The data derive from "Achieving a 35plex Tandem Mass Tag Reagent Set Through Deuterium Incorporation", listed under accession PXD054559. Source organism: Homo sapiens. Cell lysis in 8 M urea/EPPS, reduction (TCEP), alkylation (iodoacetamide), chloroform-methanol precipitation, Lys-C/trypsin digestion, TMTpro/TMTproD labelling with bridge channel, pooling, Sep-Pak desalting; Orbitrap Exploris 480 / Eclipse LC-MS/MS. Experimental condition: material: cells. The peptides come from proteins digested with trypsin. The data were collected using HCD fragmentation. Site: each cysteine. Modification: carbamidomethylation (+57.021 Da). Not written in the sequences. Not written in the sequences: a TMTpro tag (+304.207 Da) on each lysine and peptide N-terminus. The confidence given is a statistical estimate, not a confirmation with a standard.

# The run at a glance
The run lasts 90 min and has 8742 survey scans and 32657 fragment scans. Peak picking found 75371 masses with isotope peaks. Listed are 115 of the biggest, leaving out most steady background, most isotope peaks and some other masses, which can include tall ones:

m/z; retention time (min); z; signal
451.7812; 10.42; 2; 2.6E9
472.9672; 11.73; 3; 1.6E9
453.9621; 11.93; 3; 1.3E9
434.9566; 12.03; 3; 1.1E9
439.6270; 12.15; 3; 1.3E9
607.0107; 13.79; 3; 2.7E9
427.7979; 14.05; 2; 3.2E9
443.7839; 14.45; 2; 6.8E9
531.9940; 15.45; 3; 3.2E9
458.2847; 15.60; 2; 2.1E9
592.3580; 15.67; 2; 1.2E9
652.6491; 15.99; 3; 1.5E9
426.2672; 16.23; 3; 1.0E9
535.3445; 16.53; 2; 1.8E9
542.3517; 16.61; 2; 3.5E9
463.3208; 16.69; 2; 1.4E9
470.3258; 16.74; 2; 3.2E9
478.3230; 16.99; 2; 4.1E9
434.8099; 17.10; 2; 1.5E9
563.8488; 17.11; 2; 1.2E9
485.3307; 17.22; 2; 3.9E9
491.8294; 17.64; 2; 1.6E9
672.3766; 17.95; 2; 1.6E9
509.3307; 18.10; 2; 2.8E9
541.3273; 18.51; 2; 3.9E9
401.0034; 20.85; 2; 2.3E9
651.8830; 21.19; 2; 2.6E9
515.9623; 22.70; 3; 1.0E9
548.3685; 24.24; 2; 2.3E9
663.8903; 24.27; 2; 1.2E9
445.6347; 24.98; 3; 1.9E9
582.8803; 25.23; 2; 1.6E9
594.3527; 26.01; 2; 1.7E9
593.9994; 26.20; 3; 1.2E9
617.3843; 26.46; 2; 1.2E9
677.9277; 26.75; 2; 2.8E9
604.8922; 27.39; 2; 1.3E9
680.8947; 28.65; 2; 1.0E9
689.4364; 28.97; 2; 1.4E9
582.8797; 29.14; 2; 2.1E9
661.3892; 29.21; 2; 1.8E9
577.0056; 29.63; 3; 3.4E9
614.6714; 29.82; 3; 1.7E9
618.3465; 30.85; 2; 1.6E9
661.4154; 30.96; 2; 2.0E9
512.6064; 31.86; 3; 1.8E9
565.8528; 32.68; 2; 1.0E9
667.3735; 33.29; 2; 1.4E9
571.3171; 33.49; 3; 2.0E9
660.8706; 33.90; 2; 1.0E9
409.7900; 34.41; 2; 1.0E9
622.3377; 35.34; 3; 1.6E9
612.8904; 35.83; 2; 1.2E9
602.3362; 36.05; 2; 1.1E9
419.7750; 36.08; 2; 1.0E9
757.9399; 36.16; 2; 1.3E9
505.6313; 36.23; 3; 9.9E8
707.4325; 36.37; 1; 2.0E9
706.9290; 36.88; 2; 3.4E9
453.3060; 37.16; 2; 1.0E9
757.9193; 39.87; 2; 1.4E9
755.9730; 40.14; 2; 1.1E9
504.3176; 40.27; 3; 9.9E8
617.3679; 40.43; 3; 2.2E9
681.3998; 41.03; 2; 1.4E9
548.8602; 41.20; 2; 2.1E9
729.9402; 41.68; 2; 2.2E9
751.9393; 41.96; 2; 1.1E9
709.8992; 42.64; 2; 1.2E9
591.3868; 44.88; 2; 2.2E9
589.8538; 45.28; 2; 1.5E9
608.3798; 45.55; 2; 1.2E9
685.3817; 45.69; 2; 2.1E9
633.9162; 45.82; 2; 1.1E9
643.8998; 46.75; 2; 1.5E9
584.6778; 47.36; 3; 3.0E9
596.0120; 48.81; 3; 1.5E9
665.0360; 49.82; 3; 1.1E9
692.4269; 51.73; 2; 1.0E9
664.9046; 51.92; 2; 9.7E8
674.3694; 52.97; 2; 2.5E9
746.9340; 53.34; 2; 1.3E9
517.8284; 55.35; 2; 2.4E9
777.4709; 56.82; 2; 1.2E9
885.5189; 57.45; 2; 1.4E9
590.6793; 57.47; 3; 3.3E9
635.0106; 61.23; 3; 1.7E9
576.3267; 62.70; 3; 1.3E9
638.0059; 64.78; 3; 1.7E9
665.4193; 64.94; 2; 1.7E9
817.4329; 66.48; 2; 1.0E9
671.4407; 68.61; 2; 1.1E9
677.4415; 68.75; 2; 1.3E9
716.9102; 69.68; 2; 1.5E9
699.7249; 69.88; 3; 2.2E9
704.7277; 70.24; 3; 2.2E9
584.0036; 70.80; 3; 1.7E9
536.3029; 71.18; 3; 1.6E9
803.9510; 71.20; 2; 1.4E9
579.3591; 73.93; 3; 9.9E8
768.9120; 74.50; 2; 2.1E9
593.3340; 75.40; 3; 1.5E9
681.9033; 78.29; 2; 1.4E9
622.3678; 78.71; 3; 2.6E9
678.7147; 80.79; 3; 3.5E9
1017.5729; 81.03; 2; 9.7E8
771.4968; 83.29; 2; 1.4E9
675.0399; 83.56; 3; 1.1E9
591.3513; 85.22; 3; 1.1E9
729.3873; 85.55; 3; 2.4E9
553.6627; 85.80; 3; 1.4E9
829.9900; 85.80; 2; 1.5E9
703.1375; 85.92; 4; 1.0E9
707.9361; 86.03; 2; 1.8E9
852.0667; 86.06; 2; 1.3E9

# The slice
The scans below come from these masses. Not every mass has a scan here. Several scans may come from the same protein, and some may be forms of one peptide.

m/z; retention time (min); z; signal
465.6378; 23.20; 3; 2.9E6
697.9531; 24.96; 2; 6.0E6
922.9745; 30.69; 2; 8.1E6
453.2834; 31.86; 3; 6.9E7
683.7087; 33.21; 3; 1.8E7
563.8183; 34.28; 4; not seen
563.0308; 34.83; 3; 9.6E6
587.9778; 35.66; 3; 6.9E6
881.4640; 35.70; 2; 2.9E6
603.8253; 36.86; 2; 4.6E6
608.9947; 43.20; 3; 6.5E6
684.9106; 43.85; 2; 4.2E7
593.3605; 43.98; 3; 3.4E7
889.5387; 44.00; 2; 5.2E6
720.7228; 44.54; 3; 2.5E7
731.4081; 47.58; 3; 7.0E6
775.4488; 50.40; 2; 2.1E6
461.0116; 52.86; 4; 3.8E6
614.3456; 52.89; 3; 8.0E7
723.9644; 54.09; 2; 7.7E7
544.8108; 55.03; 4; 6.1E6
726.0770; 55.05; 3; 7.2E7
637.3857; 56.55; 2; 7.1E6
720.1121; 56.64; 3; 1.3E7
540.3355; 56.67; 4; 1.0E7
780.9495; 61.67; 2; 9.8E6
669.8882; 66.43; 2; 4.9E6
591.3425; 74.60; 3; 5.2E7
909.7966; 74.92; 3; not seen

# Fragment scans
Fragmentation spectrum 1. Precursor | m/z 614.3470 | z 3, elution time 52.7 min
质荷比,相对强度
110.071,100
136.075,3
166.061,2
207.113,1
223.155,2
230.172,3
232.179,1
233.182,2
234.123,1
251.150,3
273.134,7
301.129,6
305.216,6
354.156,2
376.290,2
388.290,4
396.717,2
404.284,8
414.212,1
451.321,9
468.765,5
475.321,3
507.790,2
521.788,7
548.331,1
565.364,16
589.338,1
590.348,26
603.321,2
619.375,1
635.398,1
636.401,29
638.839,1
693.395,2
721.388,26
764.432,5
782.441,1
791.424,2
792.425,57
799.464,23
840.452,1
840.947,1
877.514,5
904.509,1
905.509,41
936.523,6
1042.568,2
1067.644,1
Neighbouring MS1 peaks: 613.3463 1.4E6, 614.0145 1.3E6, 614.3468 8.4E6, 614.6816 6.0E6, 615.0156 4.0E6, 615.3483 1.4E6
Rank 1: VADMALHYANK (99%)
Labelled peaks: 110.071 imm(H); 792.425 b5; 905.509 b6; 636.401 y3; 590.348 b3; 721.388 b4; 799.464 y4; 565.364 y2; 451.321 y1; 404.284 b1; 521.788 b7++; 273.134 internal-HY-CO; 301.129 internal-HY; 936.523 y5; 305.216 intact tag; 877.514 a6; 764.432 a5; 468.765 y5++; 475.321 b2; 136.075 imm(Y); 251.150 internal-LH; 376.290 a1; 223.155 internal-LH-CO; 693.395 a4; 603.321 b8++; 1042.568 b7; 782.441 y4-NH3; 619.375 y3-NH3; 548.331 y2-NH3; 414.212 internal-LHY; 638.839 b9++

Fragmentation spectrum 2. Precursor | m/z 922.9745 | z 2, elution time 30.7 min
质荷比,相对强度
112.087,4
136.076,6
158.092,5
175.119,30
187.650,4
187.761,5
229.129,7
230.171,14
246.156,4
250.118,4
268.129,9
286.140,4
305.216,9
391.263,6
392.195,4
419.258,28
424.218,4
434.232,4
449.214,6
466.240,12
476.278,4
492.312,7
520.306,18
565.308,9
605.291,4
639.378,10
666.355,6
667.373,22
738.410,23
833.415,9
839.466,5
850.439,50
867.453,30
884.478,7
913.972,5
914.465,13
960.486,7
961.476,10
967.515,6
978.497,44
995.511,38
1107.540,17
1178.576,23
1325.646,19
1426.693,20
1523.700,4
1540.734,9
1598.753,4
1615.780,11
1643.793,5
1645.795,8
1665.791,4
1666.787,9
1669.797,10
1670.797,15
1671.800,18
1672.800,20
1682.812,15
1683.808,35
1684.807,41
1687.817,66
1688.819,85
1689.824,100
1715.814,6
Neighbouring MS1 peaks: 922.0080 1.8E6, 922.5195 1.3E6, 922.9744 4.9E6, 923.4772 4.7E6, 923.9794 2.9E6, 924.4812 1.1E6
Rank 1: NTFAEQPSTVGYAR (99%)
Labelled peaks: 850.439 y8; 978.497 y9; 995.511 b6; 867.453 b5; 175.119 y1; 419.258 b1; 1178.576 y11; 738.410 b4; 667.373 b3; 1426.693 y13; 1325.646 y12; 520.306 b2; 1107.540 y10; 914.465 prec-NH3++; 466.240 y4; 961.476 y9-NH3; 639.378 a3; 565.308 y5; 833.415 y8-NH3; 268.129 internal-PST-H2O; 305.216 intact tag; 960.486 y9-H2O; 492.312 a2; 229.129 y2-NH3; 449.214 y4-NH3; 391.263 a1; 666.355 y6; 136.076 imm(Y); 967.515 a6; 158.092 y1-NH3; 913.972 prec-H2O++; 246.156 y2; 112.087 imm(R-NH3); 286.140 internal-PST; 392.195 y3-NH3; 605.291 internal-PSTVGY

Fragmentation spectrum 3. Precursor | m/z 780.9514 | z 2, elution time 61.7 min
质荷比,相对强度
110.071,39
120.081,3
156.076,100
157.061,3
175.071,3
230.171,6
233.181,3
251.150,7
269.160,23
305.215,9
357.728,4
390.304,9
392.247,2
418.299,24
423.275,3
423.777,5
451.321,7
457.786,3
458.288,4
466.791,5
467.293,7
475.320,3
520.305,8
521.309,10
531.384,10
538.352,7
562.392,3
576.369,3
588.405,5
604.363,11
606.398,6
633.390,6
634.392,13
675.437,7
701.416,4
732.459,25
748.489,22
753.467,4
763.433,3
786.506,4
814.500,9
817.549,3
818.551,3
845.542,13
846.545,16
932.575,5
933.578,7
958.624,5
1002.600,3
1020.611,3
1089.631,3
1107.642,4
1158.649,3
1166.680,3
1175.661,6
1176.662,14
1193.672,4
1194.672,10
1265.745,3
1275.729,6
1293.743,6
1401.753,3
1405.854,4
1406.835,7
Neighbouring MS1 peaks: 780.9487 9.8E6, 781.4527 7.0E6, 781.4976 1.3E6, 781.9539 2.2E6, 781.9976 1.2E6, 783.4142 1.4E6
Rank 1: ILGSGISSSSVLH (99%)
Labelled peaks: 156.076 y1; 110.071 imm(H); 732.459 b5; 418.299 b1; 269.160 y2; 845.542 b6; 531.384 b2; 305.215 intact tag; 390.304 a1; 675.437 b4; 251.150 y2-H2O; 1175.661 b10-H2O; 588.405 b3; 932.575 b7; 1193.672 b10; 175.071 internal-SS; 817.549 a6; 157.061 internal-SS-H2O

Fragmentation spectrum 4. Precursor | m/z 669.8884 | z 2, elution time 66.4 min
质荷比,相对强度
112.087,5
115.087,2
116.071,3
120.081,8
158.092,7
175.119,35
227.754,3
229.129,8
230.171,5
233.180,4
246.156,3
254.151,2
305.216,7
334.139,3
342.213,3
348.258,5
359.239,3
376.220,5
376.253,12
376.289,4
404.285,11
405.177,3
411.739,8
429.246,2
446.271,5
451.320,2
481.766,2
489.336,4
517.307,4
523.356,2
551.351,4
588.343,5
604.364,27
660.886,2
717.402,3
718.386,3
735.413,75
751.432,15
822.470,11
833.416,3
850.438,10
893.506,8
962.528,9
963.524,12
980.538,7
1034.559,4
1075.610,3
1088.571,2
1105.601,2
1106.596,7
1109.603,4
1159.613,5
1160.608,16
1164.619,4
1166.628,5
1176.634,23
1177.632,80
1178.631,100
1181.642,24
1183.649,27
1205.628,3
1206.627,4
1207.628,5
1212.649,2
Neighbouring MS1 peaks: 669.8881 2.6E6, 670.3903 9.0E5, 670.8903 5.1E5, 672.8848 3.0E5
Rank 1: AIDFAASLAR (99%)
Labelled peaks: 735.413 y7; 175.119 y1; 604.364 b3; 751.432 b4; 963.524 y9; 376.253 b1; 822.470 b5; 850.438 y8; 962.528 b7-H2O; 229.129 y2-NH3; 120.081 imm(F); 893.506 b6; 158.092 y1-NH3; 980.538 b7; 305.216 intact tag; 588.343 y6; 348.258 a1; 446.271 y4; 112.087 imm(R-NH3); 517.307 y5; 489.336 b2; 718.386 y7-NH3; 246.156 y2; 833.416 y8-NH3; 342.213 y3-NH3; 405.177 internal-DFAA; 717.402 y7-H2O; 359.239 y3; 334.139 internal-DFA; 1075.610 b8-H2O; 429.246 y4-NH3; 660.886 prec-H2O++

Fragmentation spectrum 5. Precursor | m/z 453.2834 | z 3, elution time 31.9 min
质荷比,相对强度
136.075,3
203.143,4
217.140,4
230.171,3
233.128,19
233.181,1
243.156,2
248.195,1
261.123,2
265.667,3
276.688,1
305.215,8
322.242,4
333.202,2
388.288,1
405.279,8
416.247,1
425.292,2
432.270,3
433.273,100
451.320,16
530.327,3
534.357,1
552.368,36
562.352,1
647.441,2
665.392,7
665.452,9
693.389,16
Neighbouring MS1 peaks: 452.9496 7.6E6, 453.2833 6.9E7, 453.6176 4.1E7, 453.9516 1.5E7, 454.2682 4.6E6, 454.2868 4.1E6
Rank 1: not identified

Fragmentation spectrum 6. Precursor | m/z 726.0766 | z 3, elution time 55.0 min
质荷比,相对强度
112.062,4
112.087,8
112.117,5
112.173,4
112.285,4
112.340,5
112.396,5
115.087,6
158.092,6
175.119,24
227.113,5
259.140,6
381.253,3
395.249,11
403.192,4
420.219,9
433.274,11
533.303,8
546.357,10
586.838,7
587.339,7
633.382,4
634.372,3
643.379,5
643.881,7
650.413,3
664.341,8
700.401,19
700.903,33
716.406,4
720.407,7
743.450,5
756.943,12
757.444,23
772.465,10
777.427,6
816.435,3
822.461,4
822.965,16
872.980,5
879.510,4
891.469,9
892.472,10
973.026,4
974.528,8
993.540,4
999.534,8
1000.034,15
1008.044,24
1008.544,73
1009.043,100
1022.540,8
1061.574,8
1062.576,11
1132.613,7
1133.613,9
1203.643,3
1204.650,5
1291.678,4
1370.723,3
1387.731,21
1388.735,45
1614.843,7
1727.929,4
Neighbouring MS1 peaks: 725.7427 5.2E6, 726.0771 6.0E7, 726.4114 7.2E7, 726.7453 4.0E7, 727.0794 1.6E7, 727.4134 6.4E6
Rank 1: QISRPSAAGINLMIGSTR (99%)
Labelled peaks: 175.119 y1; 1387.731 y14; 700.401 b11++; 756.943 b12++; 433.274 b1; 395.249 b4++; 1062.576 y10 isotope; 772.465 b4-NH3; 546.357 b2; 892.472 y8 isotope; 1133.613 y11 isotope; 420.219 y4; 891.469 y8; 1061.574 y10; 533.303 y5; 112.087 imm(R-NH3); 664.341 y6; 720.407 prec-NH3+++; 587.339 b9++ isotope; 643.881 b10++ isotope; 586.838 b9++; 1132.613 y11; 777.427 y7; 158.092 y1-NH3; 259.140 y2-NH3; 643.379 b10++; 1204.650 y12 isotope; 822.461 b13++; 403.192 y4-NH3; 633.382 b3; 1203.643 y12; 634.372 b10-H2O++

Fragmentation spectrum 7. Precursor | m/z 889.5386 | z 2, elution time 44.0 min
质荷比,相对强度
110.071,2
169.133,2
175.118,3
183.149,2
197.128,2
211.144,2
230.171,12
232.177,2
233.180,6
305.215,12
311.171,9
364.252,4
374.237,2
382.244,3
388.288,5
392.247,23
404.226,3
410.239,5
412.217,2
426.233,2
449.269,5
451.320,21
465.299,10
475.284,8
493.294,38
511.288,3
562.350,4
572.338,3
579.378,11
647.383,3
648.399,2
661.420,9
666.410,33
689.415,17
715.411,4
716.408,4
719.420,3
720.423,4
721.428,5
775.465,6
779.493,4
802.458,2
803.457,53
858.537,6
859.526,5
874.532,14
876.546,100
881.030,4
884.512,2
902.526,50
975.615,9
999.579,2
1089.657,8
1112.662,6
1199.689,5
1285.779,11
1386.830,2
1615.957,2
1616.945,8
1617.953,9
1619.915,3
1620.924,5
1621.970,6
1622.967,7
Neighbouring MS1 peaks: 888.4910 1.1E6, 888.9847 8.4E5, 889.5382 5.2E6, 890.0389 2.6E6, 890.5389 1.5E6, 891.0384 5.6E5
Rank 1: STPVNVPISQK (99%)
Labelled peaks: 876.546 y5; 803.457 b5; 902.526 b6; 493.294 b2; 666.410 y3; 392.247 b1; 451.320 y1; 689.415 b4; 874.532 a6; 305.215 intact tag; 1285.779 y9; 579.378 y2; 465.299 a2; 661.420 a4; 975.615 y6; 311.171 internal-PVN; 475.284 b2-H2O; 1089.657 y7; 858.537 y5-H2O; 775.465 a5; 1112.662 b8; 410.239 internal-PVNV; 859.526 y5-NH3; 1199.689 b9; 562.350 a3; 779.493 y4; 881.030 prec-NH3++; 364.252 a1; 572.338 b3-H2O; 412.217 internal-TPVN; 648.399 y3-H2O; 1386.830 y10; 884.512 b6-H2O; 183.149 internal-PI-CO; 169.133 internal-PV-CO; 197.128 internal-PV; 211.144 internal-PI; 426.233 internal-PISQ; 999.579 b7

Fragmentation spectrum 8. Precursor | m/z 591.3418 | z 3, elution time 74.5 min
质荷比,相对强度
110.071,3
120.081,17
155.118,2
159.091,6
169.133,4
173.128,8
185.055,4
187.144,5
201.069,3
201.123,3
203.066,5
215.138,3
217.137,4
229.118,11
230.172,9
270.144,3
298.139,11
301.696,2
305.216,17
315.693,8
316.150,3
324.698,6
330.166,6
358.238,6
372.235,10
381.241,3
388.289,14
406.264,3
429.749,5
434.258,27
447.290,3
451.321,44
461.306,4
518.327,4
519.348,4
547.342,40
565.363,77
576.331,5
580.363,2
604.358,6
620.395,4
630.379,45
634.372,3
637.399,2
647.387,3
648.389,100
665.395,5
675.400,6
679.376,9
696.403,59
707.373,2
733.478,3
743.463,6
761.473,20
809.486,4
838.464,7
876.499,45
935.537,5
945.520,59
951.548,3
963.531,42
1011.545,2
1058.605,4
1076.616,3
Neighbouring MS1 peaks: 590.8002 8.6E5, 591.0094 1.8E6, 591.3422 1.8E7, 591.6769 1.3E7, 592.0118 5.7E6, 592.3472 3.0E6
Rank 1: ELTIDSIMNK (99%)
Labelled peaks: 648.389 b3; 565.363 y2; 945.520 b6-H2O; 696.403 y3; 876.499 b5; 630.379 b3-H2O; 451.321 y1; 963.531 b6; 547.342 b2; 434.258 b1; 761.473 b4; 305.216 intact tag; 229.118 internal-ID; 298.139 internal-IDS-H2O; 679.376 y3-NH3; 173.128 internal-SI-CO; 743.463 b4-H2O; 330.166 internal-TID; 203.066 internal-DS; 935.537 a6; 187.144 internal-LT-CO; 620.395 a3; 519.348 a2; 1058.605 b7-H2O; 809.486 y4; 185.055 internal-DS-H2O; 316.150 internal-IDS; 215.138 internal-LT; 733.478 a4; 201.123 internal-SI; 1076.616 b7; 406.264 a1; 1011.545 y6

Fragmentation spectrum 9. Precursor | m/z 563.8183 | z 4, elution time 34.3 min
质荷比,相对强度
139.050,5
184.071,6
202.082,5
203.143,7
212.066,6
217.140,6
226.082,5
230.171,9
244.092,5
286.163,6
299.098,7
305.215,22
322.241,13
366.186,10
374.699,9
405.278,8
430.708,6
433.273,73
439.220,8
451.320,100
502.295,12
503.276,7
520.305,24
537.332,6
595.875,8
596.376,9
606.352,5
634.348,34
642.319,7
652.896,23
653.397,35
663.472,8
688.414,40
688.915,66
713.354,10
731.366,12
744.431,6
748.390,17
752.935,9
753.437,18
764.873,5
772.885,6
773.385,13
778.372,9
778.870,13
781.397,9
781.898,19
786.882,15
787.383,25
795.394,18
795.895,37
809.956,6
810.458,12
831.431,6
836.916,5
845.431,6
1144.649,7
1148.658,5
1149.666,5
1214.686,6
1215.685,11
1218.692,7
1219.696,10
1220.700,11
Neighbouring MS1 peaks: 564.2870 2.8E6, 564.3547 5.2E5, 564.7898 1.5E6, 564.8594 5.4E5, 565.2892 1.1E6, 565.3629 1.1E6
Rank 1: QSNNEANLREEVLK (99%)
Labelled peaks: 451.320 y1; 433.273 b1; 688.915 y9++ isotope; 688.414 y9++; 653.397 y8++ isotope; 634.348 b3; 787.383 b11-NH3++ isotope; 520.305 b2; 652.896 y8++; 305.215 intact tag; 795.394 b11++; 748.390 b4; 786.882 b11-NH3++; 502.295 y10+++; 731.366 b4-NH3; 752.935 y10++; 596.376 y7++ isotope; 405.278 a1; 663.472 y3; 595.875 y7++; 503.276 b2-NH3; 184.071 internal-SN-H2O; 809.956 y11++; 226.082 internal-NE-H2O; 202.082 internal-SN; 244.092 internal-NE; 606.352 a3

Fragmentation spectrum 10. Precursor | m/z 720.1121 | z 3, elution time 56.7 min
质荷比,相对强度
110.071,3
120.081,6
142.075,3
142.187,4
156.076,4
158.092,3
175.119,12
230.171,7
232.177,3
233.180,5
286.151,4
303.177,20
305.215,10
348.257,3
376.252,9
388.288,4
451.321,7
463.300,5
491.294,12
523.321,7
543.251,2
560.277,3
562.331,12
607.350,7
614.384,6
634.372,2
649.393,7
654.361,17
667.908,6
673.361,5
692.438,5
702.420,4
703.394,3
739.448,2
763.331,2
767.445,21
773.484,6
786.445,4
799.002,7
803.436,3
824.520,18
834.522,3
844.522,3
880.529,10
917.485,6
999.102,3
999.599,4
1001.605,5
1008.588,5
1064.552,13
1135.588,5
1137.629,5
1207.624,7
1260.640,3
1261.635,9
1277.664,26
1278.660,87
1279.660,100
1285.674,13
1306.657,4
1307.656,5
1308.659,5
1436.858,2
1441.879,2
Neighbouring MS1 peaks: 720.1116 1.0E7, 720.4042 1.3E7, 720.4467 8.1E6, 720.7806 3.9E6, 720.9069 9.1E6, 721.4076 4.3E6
Rank 1: WAPGSVKPIYK (90%)
Labelled peaks: 824.520 y4; 562.331 b2; 491.294 b1; 305.215 intact tag; 451.321 y1; 799.002 y9++; 614.384 y2; 667.908 b7++; 463.300 a1; 834.522 y10++; 803.436 b5
Probably mixed in: AFMIIQEQR (2+, m/z 720.40): 175.119 y1; 303.177 y2; 523.321 b2; 560.277 y4; 654.361 b3; 673.361 y5; 767.445 b4; 786.445 y6; 880.529 b5; 917.485 y7; 1008.588 b6; 1064.552 y8; 1137.629 b7

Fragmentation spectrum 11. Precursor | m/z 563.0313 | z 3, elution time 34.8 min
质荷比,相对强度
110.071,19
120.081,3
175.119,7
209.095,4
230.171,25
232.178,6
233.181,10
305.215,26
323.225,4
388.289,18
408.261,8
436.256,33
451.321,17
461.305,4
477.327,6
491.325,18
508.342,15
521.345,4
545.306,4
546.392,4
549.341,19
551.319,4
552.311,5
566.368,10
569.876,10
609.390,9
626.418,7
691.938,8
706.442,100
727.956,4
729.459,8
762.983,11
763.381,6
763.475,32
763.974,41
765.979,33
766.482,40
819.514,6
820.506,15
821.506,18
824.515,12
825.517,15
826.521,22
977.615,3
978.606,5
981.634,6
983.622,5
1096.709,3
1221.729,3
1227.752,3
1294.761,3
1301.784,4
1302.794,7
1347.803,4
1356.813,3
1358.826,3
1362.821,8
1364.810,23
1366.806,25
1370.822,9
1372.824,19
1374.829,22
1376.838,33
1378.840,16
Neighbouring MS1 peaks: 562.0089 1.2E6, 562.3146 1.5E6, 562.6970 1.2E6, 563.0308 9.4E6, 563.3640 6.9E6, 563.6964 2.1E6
Rank 1: MLKPTGK (99%)
Labelled peaks: 706.442 y4; 436.256 b1; 305.215 intact tag; 549.341 b2; 491.325 b3++; 451.321 y1; 508.342 y2; 569.876 y5++; 609.390 y3; 408.261 a1; 626.418 y6++; 981.634 b3; 521.345 a2

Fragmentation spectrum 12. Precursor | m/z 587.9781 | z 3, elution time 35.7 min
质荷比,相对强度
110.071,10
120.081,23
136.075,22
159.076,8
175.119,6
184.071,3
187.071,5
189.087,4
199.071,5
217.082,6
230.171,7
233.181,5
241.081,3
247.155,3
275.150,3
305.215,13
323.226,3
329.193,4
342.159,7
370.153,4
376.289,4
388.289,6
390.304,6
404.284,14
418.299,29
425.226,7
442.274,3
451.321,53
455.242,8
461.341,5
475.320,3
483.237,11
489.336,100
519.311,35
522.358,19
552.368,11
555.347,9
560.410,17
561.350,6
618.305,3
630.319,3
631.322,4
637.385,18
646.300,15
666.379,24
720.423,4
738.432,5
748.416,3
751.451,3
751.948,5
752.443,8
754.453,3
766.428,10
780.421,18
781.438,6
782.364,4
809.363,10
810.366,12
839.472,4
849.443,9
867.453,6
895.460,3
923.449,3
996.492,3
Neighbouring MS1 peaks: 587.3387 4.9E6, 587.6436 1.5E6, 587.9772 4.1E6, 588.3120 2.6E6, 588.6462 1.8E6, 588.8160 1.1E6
Rank 1: VDFNSEEDAK (99%)
Labelled peaks: 451.321 y1; 519.311 b2; 666.379 b3; 120.081 imm(F); 522.358 y2; 780.421 b4; 637.385 y3; 404.284 b1; 305.215 intact tag; 483.237 y6-NH3++; 766.428 y4; 849.443 b5-H2O; 867.453 b5; 376.289 a1; 748.416 y4-H2O; 996.492 b6

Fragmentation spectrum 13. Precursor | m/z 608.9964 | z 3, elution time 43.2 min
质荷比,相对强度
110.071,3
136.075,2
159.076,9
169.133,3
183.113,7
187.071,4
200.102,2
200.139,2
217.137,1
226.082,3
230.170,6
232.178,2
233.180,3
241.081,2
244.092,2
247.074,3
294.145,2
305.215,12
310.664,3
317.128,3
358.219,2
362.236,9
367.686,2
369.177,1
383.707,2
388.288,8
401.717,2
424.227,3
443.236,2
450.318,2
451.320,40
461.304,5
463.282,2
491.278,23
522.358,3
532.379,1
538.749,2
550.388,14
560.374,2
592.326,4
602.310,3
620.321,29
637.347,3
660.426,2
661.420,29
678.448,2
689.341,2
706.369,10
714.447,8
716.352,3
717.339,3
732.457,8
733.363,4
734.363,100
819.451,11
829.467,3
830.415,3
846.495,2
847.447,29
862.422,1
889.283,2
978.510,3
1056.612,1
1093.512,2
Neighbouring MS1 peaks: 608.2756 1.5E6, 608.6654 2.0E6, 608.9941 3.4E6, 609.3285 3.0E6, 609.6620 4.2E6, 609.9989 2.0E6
Rank 1: GEENLMDAQ[Ammonia-loss]VK (50%)
Labelled peaks: 734.363 b4; 451.320 y1; 620.321 b3; 847.447 b5; 661.420 y3; 491.278 b2; 550.388 y2; 305.215 intact tag; 819.451 a5; 706.369 a4; 159.076 internal-DA-CO; 362.236 b1; 714.447 y4-H2O; 732.457 y4; 187.071 internal-DA; 592.326 a3; 247.074 internal-MD; 226.082 internal-EN-H2O; 717.339 b4-NH3; 716.352 b4-H2O; 829.467 y5-H2O; 830.415 b5-NH3; 602.310 b3-H2O; 463.282 a2; 1093.512 b7; 358.219 y4-NH3++; 244.092 internal-EN; 532.379 y2-H2O

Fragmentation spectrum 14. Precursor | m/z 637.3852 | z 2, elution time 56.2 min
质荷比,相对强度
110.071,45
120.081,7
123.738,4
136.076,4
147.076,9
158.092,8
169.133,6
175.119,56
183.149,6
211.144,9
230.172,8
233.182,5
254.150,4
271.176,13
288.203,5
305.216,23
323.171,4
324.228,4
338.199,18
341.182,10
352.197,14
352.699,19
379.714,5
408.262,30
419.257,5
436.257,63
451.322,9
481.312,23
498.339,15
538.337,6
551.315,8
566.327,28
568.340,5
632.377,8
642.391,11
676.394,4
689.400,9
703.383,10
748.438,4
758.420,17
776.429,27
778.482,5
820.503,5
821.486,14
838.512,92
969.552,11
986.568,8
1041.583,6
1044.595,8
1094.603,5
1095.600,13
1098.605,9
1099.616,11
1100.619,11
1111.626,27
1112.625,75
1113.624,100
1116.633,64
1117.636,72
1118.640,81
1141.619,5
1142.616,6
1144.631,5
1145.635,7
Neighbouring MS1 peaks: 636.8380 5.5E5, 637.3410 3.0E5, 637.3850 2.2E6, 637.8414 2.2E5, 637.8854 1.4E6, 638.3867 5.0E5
Rank 1: MPVGSPLLR (99%)
Labelled peaks: 838.512 y8; 436.257 b1; 175.119 y1; 408.262 a1; 776.429 b5; 305.216 intact tag; 481.312 y4-NH3; 758.420 b5-H2O; 498.339 y4; 821.486 y8-NH3; 271.176 y2-NH3; 642.391 y6; 341.182 internal-PVGS; 689.400 b4; 986.568 b7; 158.092 y1-NH3; 551.315 internal-PVGSPL; 632.377 b3; 568.340 y5-NH3; 820.503 y8-H2O; 288.203 y2; 748.438 a5; 324.228 internal-PLL; 254.150 internal-PVG

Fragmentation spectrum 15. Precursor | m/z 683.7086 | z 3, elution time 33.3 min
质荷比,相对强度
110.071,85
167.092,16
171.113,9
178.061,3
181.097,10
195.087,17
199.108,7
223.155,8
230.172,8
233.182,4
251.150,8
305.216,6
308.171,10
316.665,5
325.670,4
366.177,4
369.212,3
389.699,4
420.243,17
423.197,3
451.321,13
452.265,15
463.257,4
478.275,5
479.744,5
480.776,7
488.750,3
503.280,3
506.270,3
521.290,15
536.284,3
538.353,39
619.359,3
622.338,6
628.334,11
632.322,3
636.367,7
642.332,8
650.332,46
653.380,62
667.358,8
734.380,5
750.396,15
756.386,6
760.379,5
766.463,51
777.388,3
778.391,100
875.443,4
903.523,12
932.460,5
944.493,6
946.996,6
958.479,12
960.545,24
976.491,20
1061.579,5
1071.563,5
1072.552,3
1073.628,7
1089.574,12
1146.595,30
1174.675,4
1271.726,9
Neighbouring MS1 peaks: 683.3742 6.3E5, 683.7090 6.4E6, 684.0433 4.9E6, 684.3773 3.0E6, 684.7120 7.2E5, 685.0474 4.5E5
Rank 1: DTEQPTLGHLDSK (99%)
Labelled peaks: 778.391 b4; 110.071 imm(H); 653.380 y3; 766.463 y4; 650.332 b3; 538.353 y2; 1146.595 b8; 960.545 y6; 976.491 b6; 195.087 internal-GH; 420.243 b1; 167.092 internal-GH-CO; 750.396 a4; 521.290 b2; 452.265 y5++; 451.321 y1; 958.479 b6-H2O; 1089.574 b7; 903.523 y5; 181.097 internal-PT-H2O; 308.171 internal-LGH; 1271.726 y9; 171.113 internal-LG; 251.150 internal-HL; 223.155 internal-HL-CO; 642.332 b9++; 199.108 internal-PT; 480.776 y6++; 636.367 y9++; 1073.628 y7; 305.216 intact tag; 622.338 a3; 756.386 b11++; 1071.563 b7-H2O; 760.379 b4-H2O; 1061.579 a7; 875.443 b5; 1174.675 y8; 366.177 internal-HLD; 506.270 internal-PTLGH; 503.280 b2-H2O; 619.359 internal-PTLGHL; 423.197 internal-GHLD; 632.322 b3-H2O; 369.212 internal-PTLG; 1072.552 b7-NH3

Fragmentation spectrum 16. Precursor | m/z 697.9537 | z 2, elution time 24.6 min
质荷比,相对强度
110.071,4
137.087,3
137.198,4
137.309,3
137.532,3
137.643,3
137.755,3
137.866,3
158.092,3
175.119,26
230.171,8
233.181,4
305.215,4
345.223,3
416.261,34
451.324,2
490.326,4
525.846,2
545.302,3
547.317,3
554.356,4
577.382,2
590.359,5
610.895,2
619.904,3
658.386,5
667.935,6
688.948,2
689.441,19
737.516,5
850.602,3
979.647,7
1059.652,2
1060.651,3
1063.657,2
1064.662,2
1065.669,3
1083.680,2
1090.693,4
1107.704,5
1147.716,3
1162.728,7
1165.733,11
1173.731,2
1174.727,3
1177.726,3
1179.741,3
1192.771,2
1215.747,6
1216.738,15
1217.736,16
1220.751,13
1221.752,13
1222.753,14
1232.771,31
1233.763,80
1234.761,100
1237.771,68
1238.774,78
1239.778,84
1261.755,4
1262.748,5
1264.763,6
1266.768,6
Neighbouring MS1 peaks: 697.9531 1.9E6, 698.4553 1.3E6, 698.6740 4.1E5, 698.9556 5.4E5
Rank 1: KLEAGIR (99%)
Labelled peaks: 416.261 y4; 175.119 y1; 689.441 prec-NH3++; 979.647 b3; 737.516 b1; 658.386 y6; 1107.704 b5; 554.356 b5++; 305.215 intact tag; 545.302 y5; 345.223 y3; 158.092 y1-NH3; 850.602 b2; 610.895 b6++; 688.948 prec-H2O++; 525.846 b4++

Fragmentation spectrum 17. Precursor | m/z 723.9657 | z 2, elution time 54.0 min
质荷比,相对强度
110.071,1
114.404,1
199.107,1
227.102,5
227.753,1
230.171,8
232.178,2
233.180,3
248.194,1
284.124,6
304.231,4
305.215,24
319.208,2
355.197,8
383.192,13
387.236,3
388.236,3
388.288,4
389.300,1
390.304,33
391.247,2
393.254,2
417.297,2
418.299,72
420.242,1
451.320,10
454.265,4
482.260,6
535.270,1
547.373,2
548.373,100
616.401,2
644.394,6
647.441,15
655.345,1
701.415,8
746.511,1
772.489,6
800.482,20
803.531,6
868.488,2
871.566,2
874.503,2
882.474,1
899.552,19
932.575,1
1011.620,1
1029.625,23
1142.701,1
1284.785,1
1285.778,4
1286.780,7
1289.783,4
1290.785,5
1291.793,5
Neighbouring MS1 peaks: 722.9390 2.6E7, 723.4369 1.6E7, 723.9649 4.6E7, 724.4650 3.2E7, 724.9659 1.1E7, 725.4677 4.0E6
Rank 1: LPEGVVPK (99%)
Labelled peaks: 548.373 y2; 418.299 b1; 390.304 a1; 305.215 intact tag; 1029.625 y7; 800.482 b5; 899.552 b6; 647.441 y3; 383.192 internal-PEGV; 451.320 y1; 701.415 b4; 482.260 internal-PEGVV; 803.531 y5; 772.489 a5; 284.124 internal-PEG; 644.394 b3; 227.102 internal-PE; 616.401 a3; 932.575 y6; 199.107 internal-PE-CO; 1011.620 y7-H2O; 746.511 y4

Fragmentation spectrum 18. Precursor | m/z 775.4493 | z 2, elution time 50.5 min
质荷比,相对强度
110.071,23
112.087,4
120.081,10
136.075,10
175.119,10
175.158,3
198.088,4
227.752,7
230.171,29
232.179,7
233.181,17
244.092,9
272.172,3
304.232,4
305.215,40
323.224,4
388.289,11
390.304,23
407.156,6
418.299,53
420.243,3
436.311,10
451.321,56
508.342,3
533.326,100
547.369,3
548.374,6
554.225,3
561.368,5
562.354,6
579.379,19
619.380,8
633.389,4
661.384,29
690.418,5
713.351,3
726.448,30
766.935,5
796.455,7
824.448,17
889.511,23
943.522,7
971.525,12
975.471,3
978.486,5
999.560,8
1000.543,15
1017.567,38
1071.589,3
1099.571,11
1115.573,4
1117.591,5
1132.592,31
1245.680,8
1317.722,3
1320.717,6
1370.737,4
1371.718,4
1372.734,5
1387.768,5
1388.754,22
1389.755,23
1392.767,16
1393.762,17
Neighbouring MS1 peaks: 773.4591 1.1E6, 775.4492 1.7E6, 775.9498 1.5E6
Rank 1: LN[Deamidated]QYFQK (99%)
Labelled peaks: 533.326 b2; 451.321 y1; 418.299 b1; 305.215 intact tag; 1017.567 y5; 1132.592 y6; 726.448 y3; 661.384 b3; 390.304 a1; 889.511 y4; 579.379 y2; 824.448 b4; 1000.543 y5-NH3; 971.525 b5; 1099.571 b6; 120.081 imm(F); 136.075 imm(Y); 244.092 internal-N[Deamidated]Q; 796.455 a4; 943.522 a5; 562.354 y2-NH3; 407.156 internal-N[Deamidated]QY; 561.368 y2-H2O; 766.935 prec-NH3++; 633.389 a3; 1115.573 y6-NH3; 554.225 internal-N[Deamidated]QYF

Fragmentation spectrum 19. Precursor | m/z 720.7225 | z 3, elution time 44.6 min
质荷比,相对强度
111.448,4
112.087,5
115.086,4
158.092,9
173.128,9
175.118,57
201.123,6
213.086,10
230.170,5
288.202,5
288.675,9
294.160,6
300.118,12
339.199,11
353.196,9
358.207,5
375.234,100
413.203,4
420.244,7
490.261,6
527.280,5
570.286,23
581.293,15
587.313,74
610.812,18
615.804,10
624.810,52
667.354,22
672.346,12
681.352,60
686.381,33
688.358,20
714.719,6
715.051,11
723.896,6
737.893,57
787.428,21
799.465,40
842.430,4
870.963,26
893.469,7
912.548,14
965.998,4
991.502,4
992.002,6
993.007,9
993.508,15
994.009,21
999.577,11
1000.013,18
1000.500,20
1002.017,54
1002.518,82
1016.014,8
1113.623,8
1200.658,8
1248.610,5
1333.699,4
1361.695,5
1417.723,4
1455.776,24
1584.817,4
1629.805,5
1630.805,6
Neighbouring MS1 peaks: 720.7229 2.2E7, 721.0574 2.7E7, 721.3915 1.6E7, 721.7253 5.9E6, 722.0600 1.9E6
Rank 1: DREPGTSNSLLVPDSLR (99%)
Labelled peaks: 375.234 y3; 587.313 y5; 681.352 b10++; 175.118 y1; 737.893 b11++; 624.810 b9++; 799.465 y7; 686.381 y6; 870.963 y16++; 1455.776 y14; 570.286 y5-NH3; 787.428 b12++; 688.358 b3-NH3; 581.293 b8++; 912.548 y8; 672.346 b10-H2O++; 300.118 internal-PDS; 715.051 prec-NH3+++; 999.577 y9; 615.804 b9-H2O++; 213.086 internal-PD; 353.196 b3++; 158.092 y1-NH3; 173.128 internal-SL-CO; 288.675 b2++; 1200.658 y11; 1113.623 y10; 893.469 b14++; 420.244 b1; 294.160 y5++; 714.719 prec-H2O+++; 201.123 internal-SL; 490.261 y4; 112.087 imm(R-NH3); 1248.610 b9; 358.207 y3-NH3; 1361.695 b10; 288.202 y2; 842.430 b5-NH3; 1584.817 y15; 413.203 internal-PDSL; 1333.699 a10

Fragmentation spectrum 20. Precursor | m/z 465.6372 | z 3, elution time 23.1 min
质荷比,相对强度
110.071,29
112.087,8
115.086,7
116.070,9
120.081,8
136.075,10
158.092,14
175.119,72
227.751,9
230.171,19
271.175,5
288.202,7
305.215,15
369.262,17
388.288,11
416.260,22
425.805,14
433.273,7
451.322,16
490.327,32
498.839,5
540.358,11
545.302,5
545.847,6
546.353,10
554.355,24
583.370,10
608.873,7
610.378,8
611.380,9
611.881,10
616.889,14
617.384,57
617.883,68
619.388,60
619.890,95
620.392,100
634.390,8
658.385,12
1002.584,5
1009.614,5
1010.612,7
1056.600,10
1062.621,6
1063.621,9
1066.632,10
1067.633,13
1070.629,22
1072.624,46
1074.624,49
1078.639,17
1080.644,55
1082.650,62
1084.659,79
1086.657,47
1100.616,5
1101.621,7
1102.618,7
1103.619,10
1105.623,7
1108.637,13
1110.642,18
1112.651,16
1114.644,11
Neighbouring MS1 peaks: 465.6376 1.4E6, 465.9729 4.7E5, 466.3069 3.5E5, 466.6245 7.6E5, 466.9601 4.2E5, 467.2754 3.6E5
The same neutral mass as scan 16, at another charge, but 2 min earlier. Shared peaks include scan 16's b5++, y1, y4, y5 and y6.
Rank 1: KLEAGIR (95%)
Labelled peaks: 175.119 y1; 490.327 b3++; 554.355 b5++; 416.260 y4; 369.262 b1++; 305.215 intact tag; 425.805 b2++; 158.092 y1-NH3; 658.385 y6; 112.087 imm(R-NH3); 288.202 y2; 545.847 b5-NH3++; 271.175 y2-NH3; 545.302 y5

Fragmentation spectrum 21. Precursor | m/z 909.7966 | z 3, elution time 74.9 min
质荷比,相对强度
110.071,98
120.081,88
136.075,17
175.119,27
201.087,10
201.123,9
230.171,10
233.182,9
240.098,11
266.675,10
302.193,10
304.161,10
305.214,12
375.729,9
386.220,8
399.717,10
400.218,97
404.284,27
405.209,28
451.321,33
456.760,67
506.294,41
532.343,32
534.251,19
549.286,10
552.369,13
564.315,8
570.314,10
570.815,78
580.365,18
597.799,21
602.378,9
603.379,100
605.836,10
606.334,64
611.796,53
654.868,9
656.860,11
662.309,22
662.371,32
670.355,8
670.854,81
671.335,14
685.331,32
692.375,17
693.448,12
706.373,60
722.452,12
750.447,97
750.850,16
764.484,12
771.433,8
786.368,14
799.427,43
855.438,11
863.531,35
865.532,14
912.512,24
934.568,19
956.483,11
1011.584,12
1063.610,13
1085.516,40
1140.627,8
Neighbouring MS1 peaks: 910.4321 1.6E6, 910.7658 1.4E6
Rank 1: MQQYTEHFMAAGYTAIEK (99%)
Labelled peaks: 110.071 imm(H); 120.081 imm(F); 611.796 b7++; 506.294 y6-NH3++; 1085.516 b6; 451.321 y1; 685.331 b8++; 580.365 y2; 136.075 imm(Y); 692.375 b3; 750.850 b9++; 786.368 b10++; 865.532 y5; 693.448 y3; 764.484 y4; 305.214 intact tag; 855.438 b4; 956.483 b5; 570.314 y8-NH3++; 605.836 y9-NH3++; 564.315 b2

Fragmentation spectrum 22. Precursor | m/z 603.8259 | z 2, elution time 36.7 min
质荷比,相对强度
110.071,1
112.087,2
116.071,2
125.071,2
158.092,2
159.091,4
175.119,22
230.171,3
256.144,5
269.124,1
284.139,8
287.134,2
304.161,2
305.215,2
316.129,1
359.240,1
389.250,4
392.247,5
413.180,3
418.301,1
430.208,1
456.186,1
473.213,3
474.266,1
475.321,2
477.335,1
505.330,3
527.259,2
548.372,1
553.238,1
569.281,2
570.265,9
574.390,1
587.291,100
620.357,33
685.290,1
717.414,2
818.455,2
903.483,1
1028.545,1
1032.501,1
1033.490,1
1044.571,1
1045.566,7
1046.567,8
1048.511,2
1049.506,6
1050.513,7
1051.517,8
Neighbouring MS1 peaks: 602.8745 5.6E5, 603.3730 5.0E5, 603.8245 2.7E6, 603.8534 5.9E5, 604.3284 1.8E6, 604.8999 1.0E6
Rank 1: SIDPWER (99%)
Labelled peaks: 587.291 y4; 620.357 b3; 175.119 y1; 570.265 y4-NH3; 284.139 internal-PW; 256.144 internal-PW-CO; 392.247 b1; 159.091 imm(W); 413.180 internal-PWE; 505.330 b2; 473.213 y3-NH3; 158.092 y1-NH3; 305.215 intact tag; 112.087 imm(R-NH3); 717.414 b4; 287.134 y2-NH3; 569.281 y4-H2O; 304.161 y2; 903.483 b5; 316.129 internal-WE; 685.290 y5-NH3; 477.335 a2

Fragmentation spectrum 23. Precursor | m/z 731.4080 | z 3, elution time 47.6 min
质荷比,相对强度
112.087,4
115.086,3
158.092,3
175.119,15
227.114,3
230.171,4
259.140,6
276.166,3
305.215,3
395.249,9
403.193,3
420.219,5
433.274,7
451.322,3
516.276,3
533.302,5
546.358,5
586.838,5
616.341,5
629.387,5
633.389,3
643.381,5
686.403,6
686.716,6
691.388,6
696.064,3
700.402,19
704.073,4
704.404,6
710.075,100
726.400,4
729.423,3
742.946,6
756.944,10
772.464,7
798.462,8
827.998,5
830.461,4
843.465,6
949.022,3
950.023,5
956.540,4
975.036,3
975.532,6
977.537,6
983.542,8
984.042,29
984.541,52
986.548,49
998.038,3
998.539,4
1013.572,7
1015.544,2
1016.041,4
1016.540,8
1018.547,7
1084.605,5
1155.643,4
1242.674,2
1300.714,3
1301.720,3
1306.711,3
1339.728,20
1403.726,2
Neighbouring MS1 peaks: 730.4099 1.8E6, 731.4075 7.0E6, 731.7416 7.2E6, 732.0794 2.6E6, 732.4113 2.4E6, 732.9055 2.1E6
Relative to scan 6, the neutral mass is about 15.99 Da heavier. Shared peaks include that scan's b4++, b9++, b10++, b11++, b12++, y1, y4 and y5. Moved by the same mass, divided by the ion's charge: scan 6's b13++ to 830.461, y14 to 1403.726.
Rank 1: QISRPSAAGINLM[Oxidation]IGSTR (99%)
Labelled peaks: 710.075 prec-CH4SO+++; 1339.728 y14-CH4SO; 700.402 b11++; 175.119 y1; 756.944 b12++; 395.249 b4++; 433.274 b1; 772.464 b4-NH3; 1013.572 y10-CH4SO; 843.465 y8-CH4SO; 259.140 y2-NH3; 546.358 b2; 643.381 b10++; 586.838 b9++; 533.302 y5; 616.341 y6-CH4SO; 1084.605 y11-CH4SO; 420.219 y4; 950.023 b16-H2O++; 1155.643 b9-NH3; 830.461 b13++; 112.087 imm(R-NH3); 956.540 b6-NH3; 158.092 y1-NH3; 729.423 y7-CH4SO; 633.389 b3; 516.276 y5-NH3; 305.215 intact tag; 403.193 y4-NH3; 276.166 y2; 1403.726 y14; 1242.674 y13-CH4SO

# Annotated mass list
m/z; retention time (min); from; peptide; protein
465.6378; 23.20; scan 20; KLEAGIR; DHX9
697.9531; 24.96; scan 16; KLEAGIR; DHX9
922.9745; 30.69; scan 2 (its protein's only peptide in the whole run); NTFAEQPSTVGYAR; SLC25A21 (rests on one peptide)
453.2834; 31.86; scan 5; unlabelled; -
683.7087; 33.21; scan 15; DTEQPTLGHLDSK; MARK2
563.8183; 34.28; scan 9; QSNNEANLREEVLK; PDCD6IP
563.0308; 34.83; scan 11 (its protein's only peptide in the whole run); MLKPTGK; MTFR1 (rests on one peptide)
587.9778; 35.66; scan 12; VDFNSEEDAK; NCL
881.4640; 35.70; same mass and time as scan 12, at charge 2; VDFNSEEDAK; NCL
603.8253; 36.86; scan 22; SIDPWER; TTK
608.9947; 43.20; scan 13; GEENLMDAQ[Ammonia-loss]VK (only a guess); CCT8, if the peptide is right
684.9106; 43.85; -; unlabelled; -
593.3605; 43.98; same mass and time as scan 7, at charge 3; STPVNVPISQK; PDCD6IP
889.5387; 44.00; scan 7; STPVNVPISQK; PDCD6IP
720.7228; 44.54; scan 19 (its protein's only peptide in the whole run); DREPGTSNSLLVPDSLR; TLE1 (rests on one peptide)
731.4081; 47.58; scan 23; QISRPSAAGINLM[Oxidation]IGSTR; DHX9
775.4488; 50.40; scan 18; LN[Deamidated]QYFQK; DHX9
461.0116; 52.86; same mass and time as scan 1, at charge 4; VADMALHYANK; CCT8
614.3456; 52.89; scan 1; VADMALHYANK; CCT8
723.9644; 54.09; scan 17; LPEGVVPK; MRPS18A
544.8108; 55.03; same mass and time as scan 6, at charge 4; QISRPSAAGINLMIGSTR; DHX9
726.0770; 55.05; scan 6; QISRPSAAGINLMIGSTR; DHX9
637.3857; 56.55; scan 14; MPVGSPLLR; MRPS18A
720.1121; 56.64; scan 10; WAPGSVKPIYK; MRPS18A
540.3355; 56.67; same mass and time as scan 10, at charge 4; WAPGSVKPIYK; MRPS18A
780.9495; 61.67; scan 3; ILGSGISSSSVLH; CCT8
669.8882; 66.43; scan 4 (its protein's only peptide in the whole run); AIDFAASLAR; ZFAND1 (rests on one peptide)
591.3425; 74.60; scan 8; ELTIDSIMNK; TTK
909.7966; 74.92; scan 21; MQQYTEHFMAAGYTAIEK; EPHA2

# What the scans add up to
- Scans 1 and 3: 2 peptides of T-complex protein 1 subunit theta (CCT8, P50990). These scans cover residues 207-219 and 297-307 of its 548 residues. Scan 13 may belong here too.
- Scans 6, 16, 18, 20 and 23: 3 peptides of ATP-dependent RNA helicase A (DHX9, Q08211). These scans cover residues 185-191, 497-503 and 1137-1154 of its 1270 residues.
- Scans 7 and 9: 2 peptides of Programmed cell death 6-interacting protein (PDCD6IP, Q8WUM4). These scans cover residues 340-350 and 641-654 of its 868 residues.
- Scans 8 and 22: 2 peptides of Dual specificity protein kinase TTK (TTK, P33981). These scans cover residues 10-19 and 618-624 of its 857 residues.
- Scans 10, 14 and 17: 3 peptides of Large ribosomal subunit protein mL66 (MRPS18A, Q9NVS2). These scans cover residues 135-142, 154-164 and 174-182 of its 196 residues.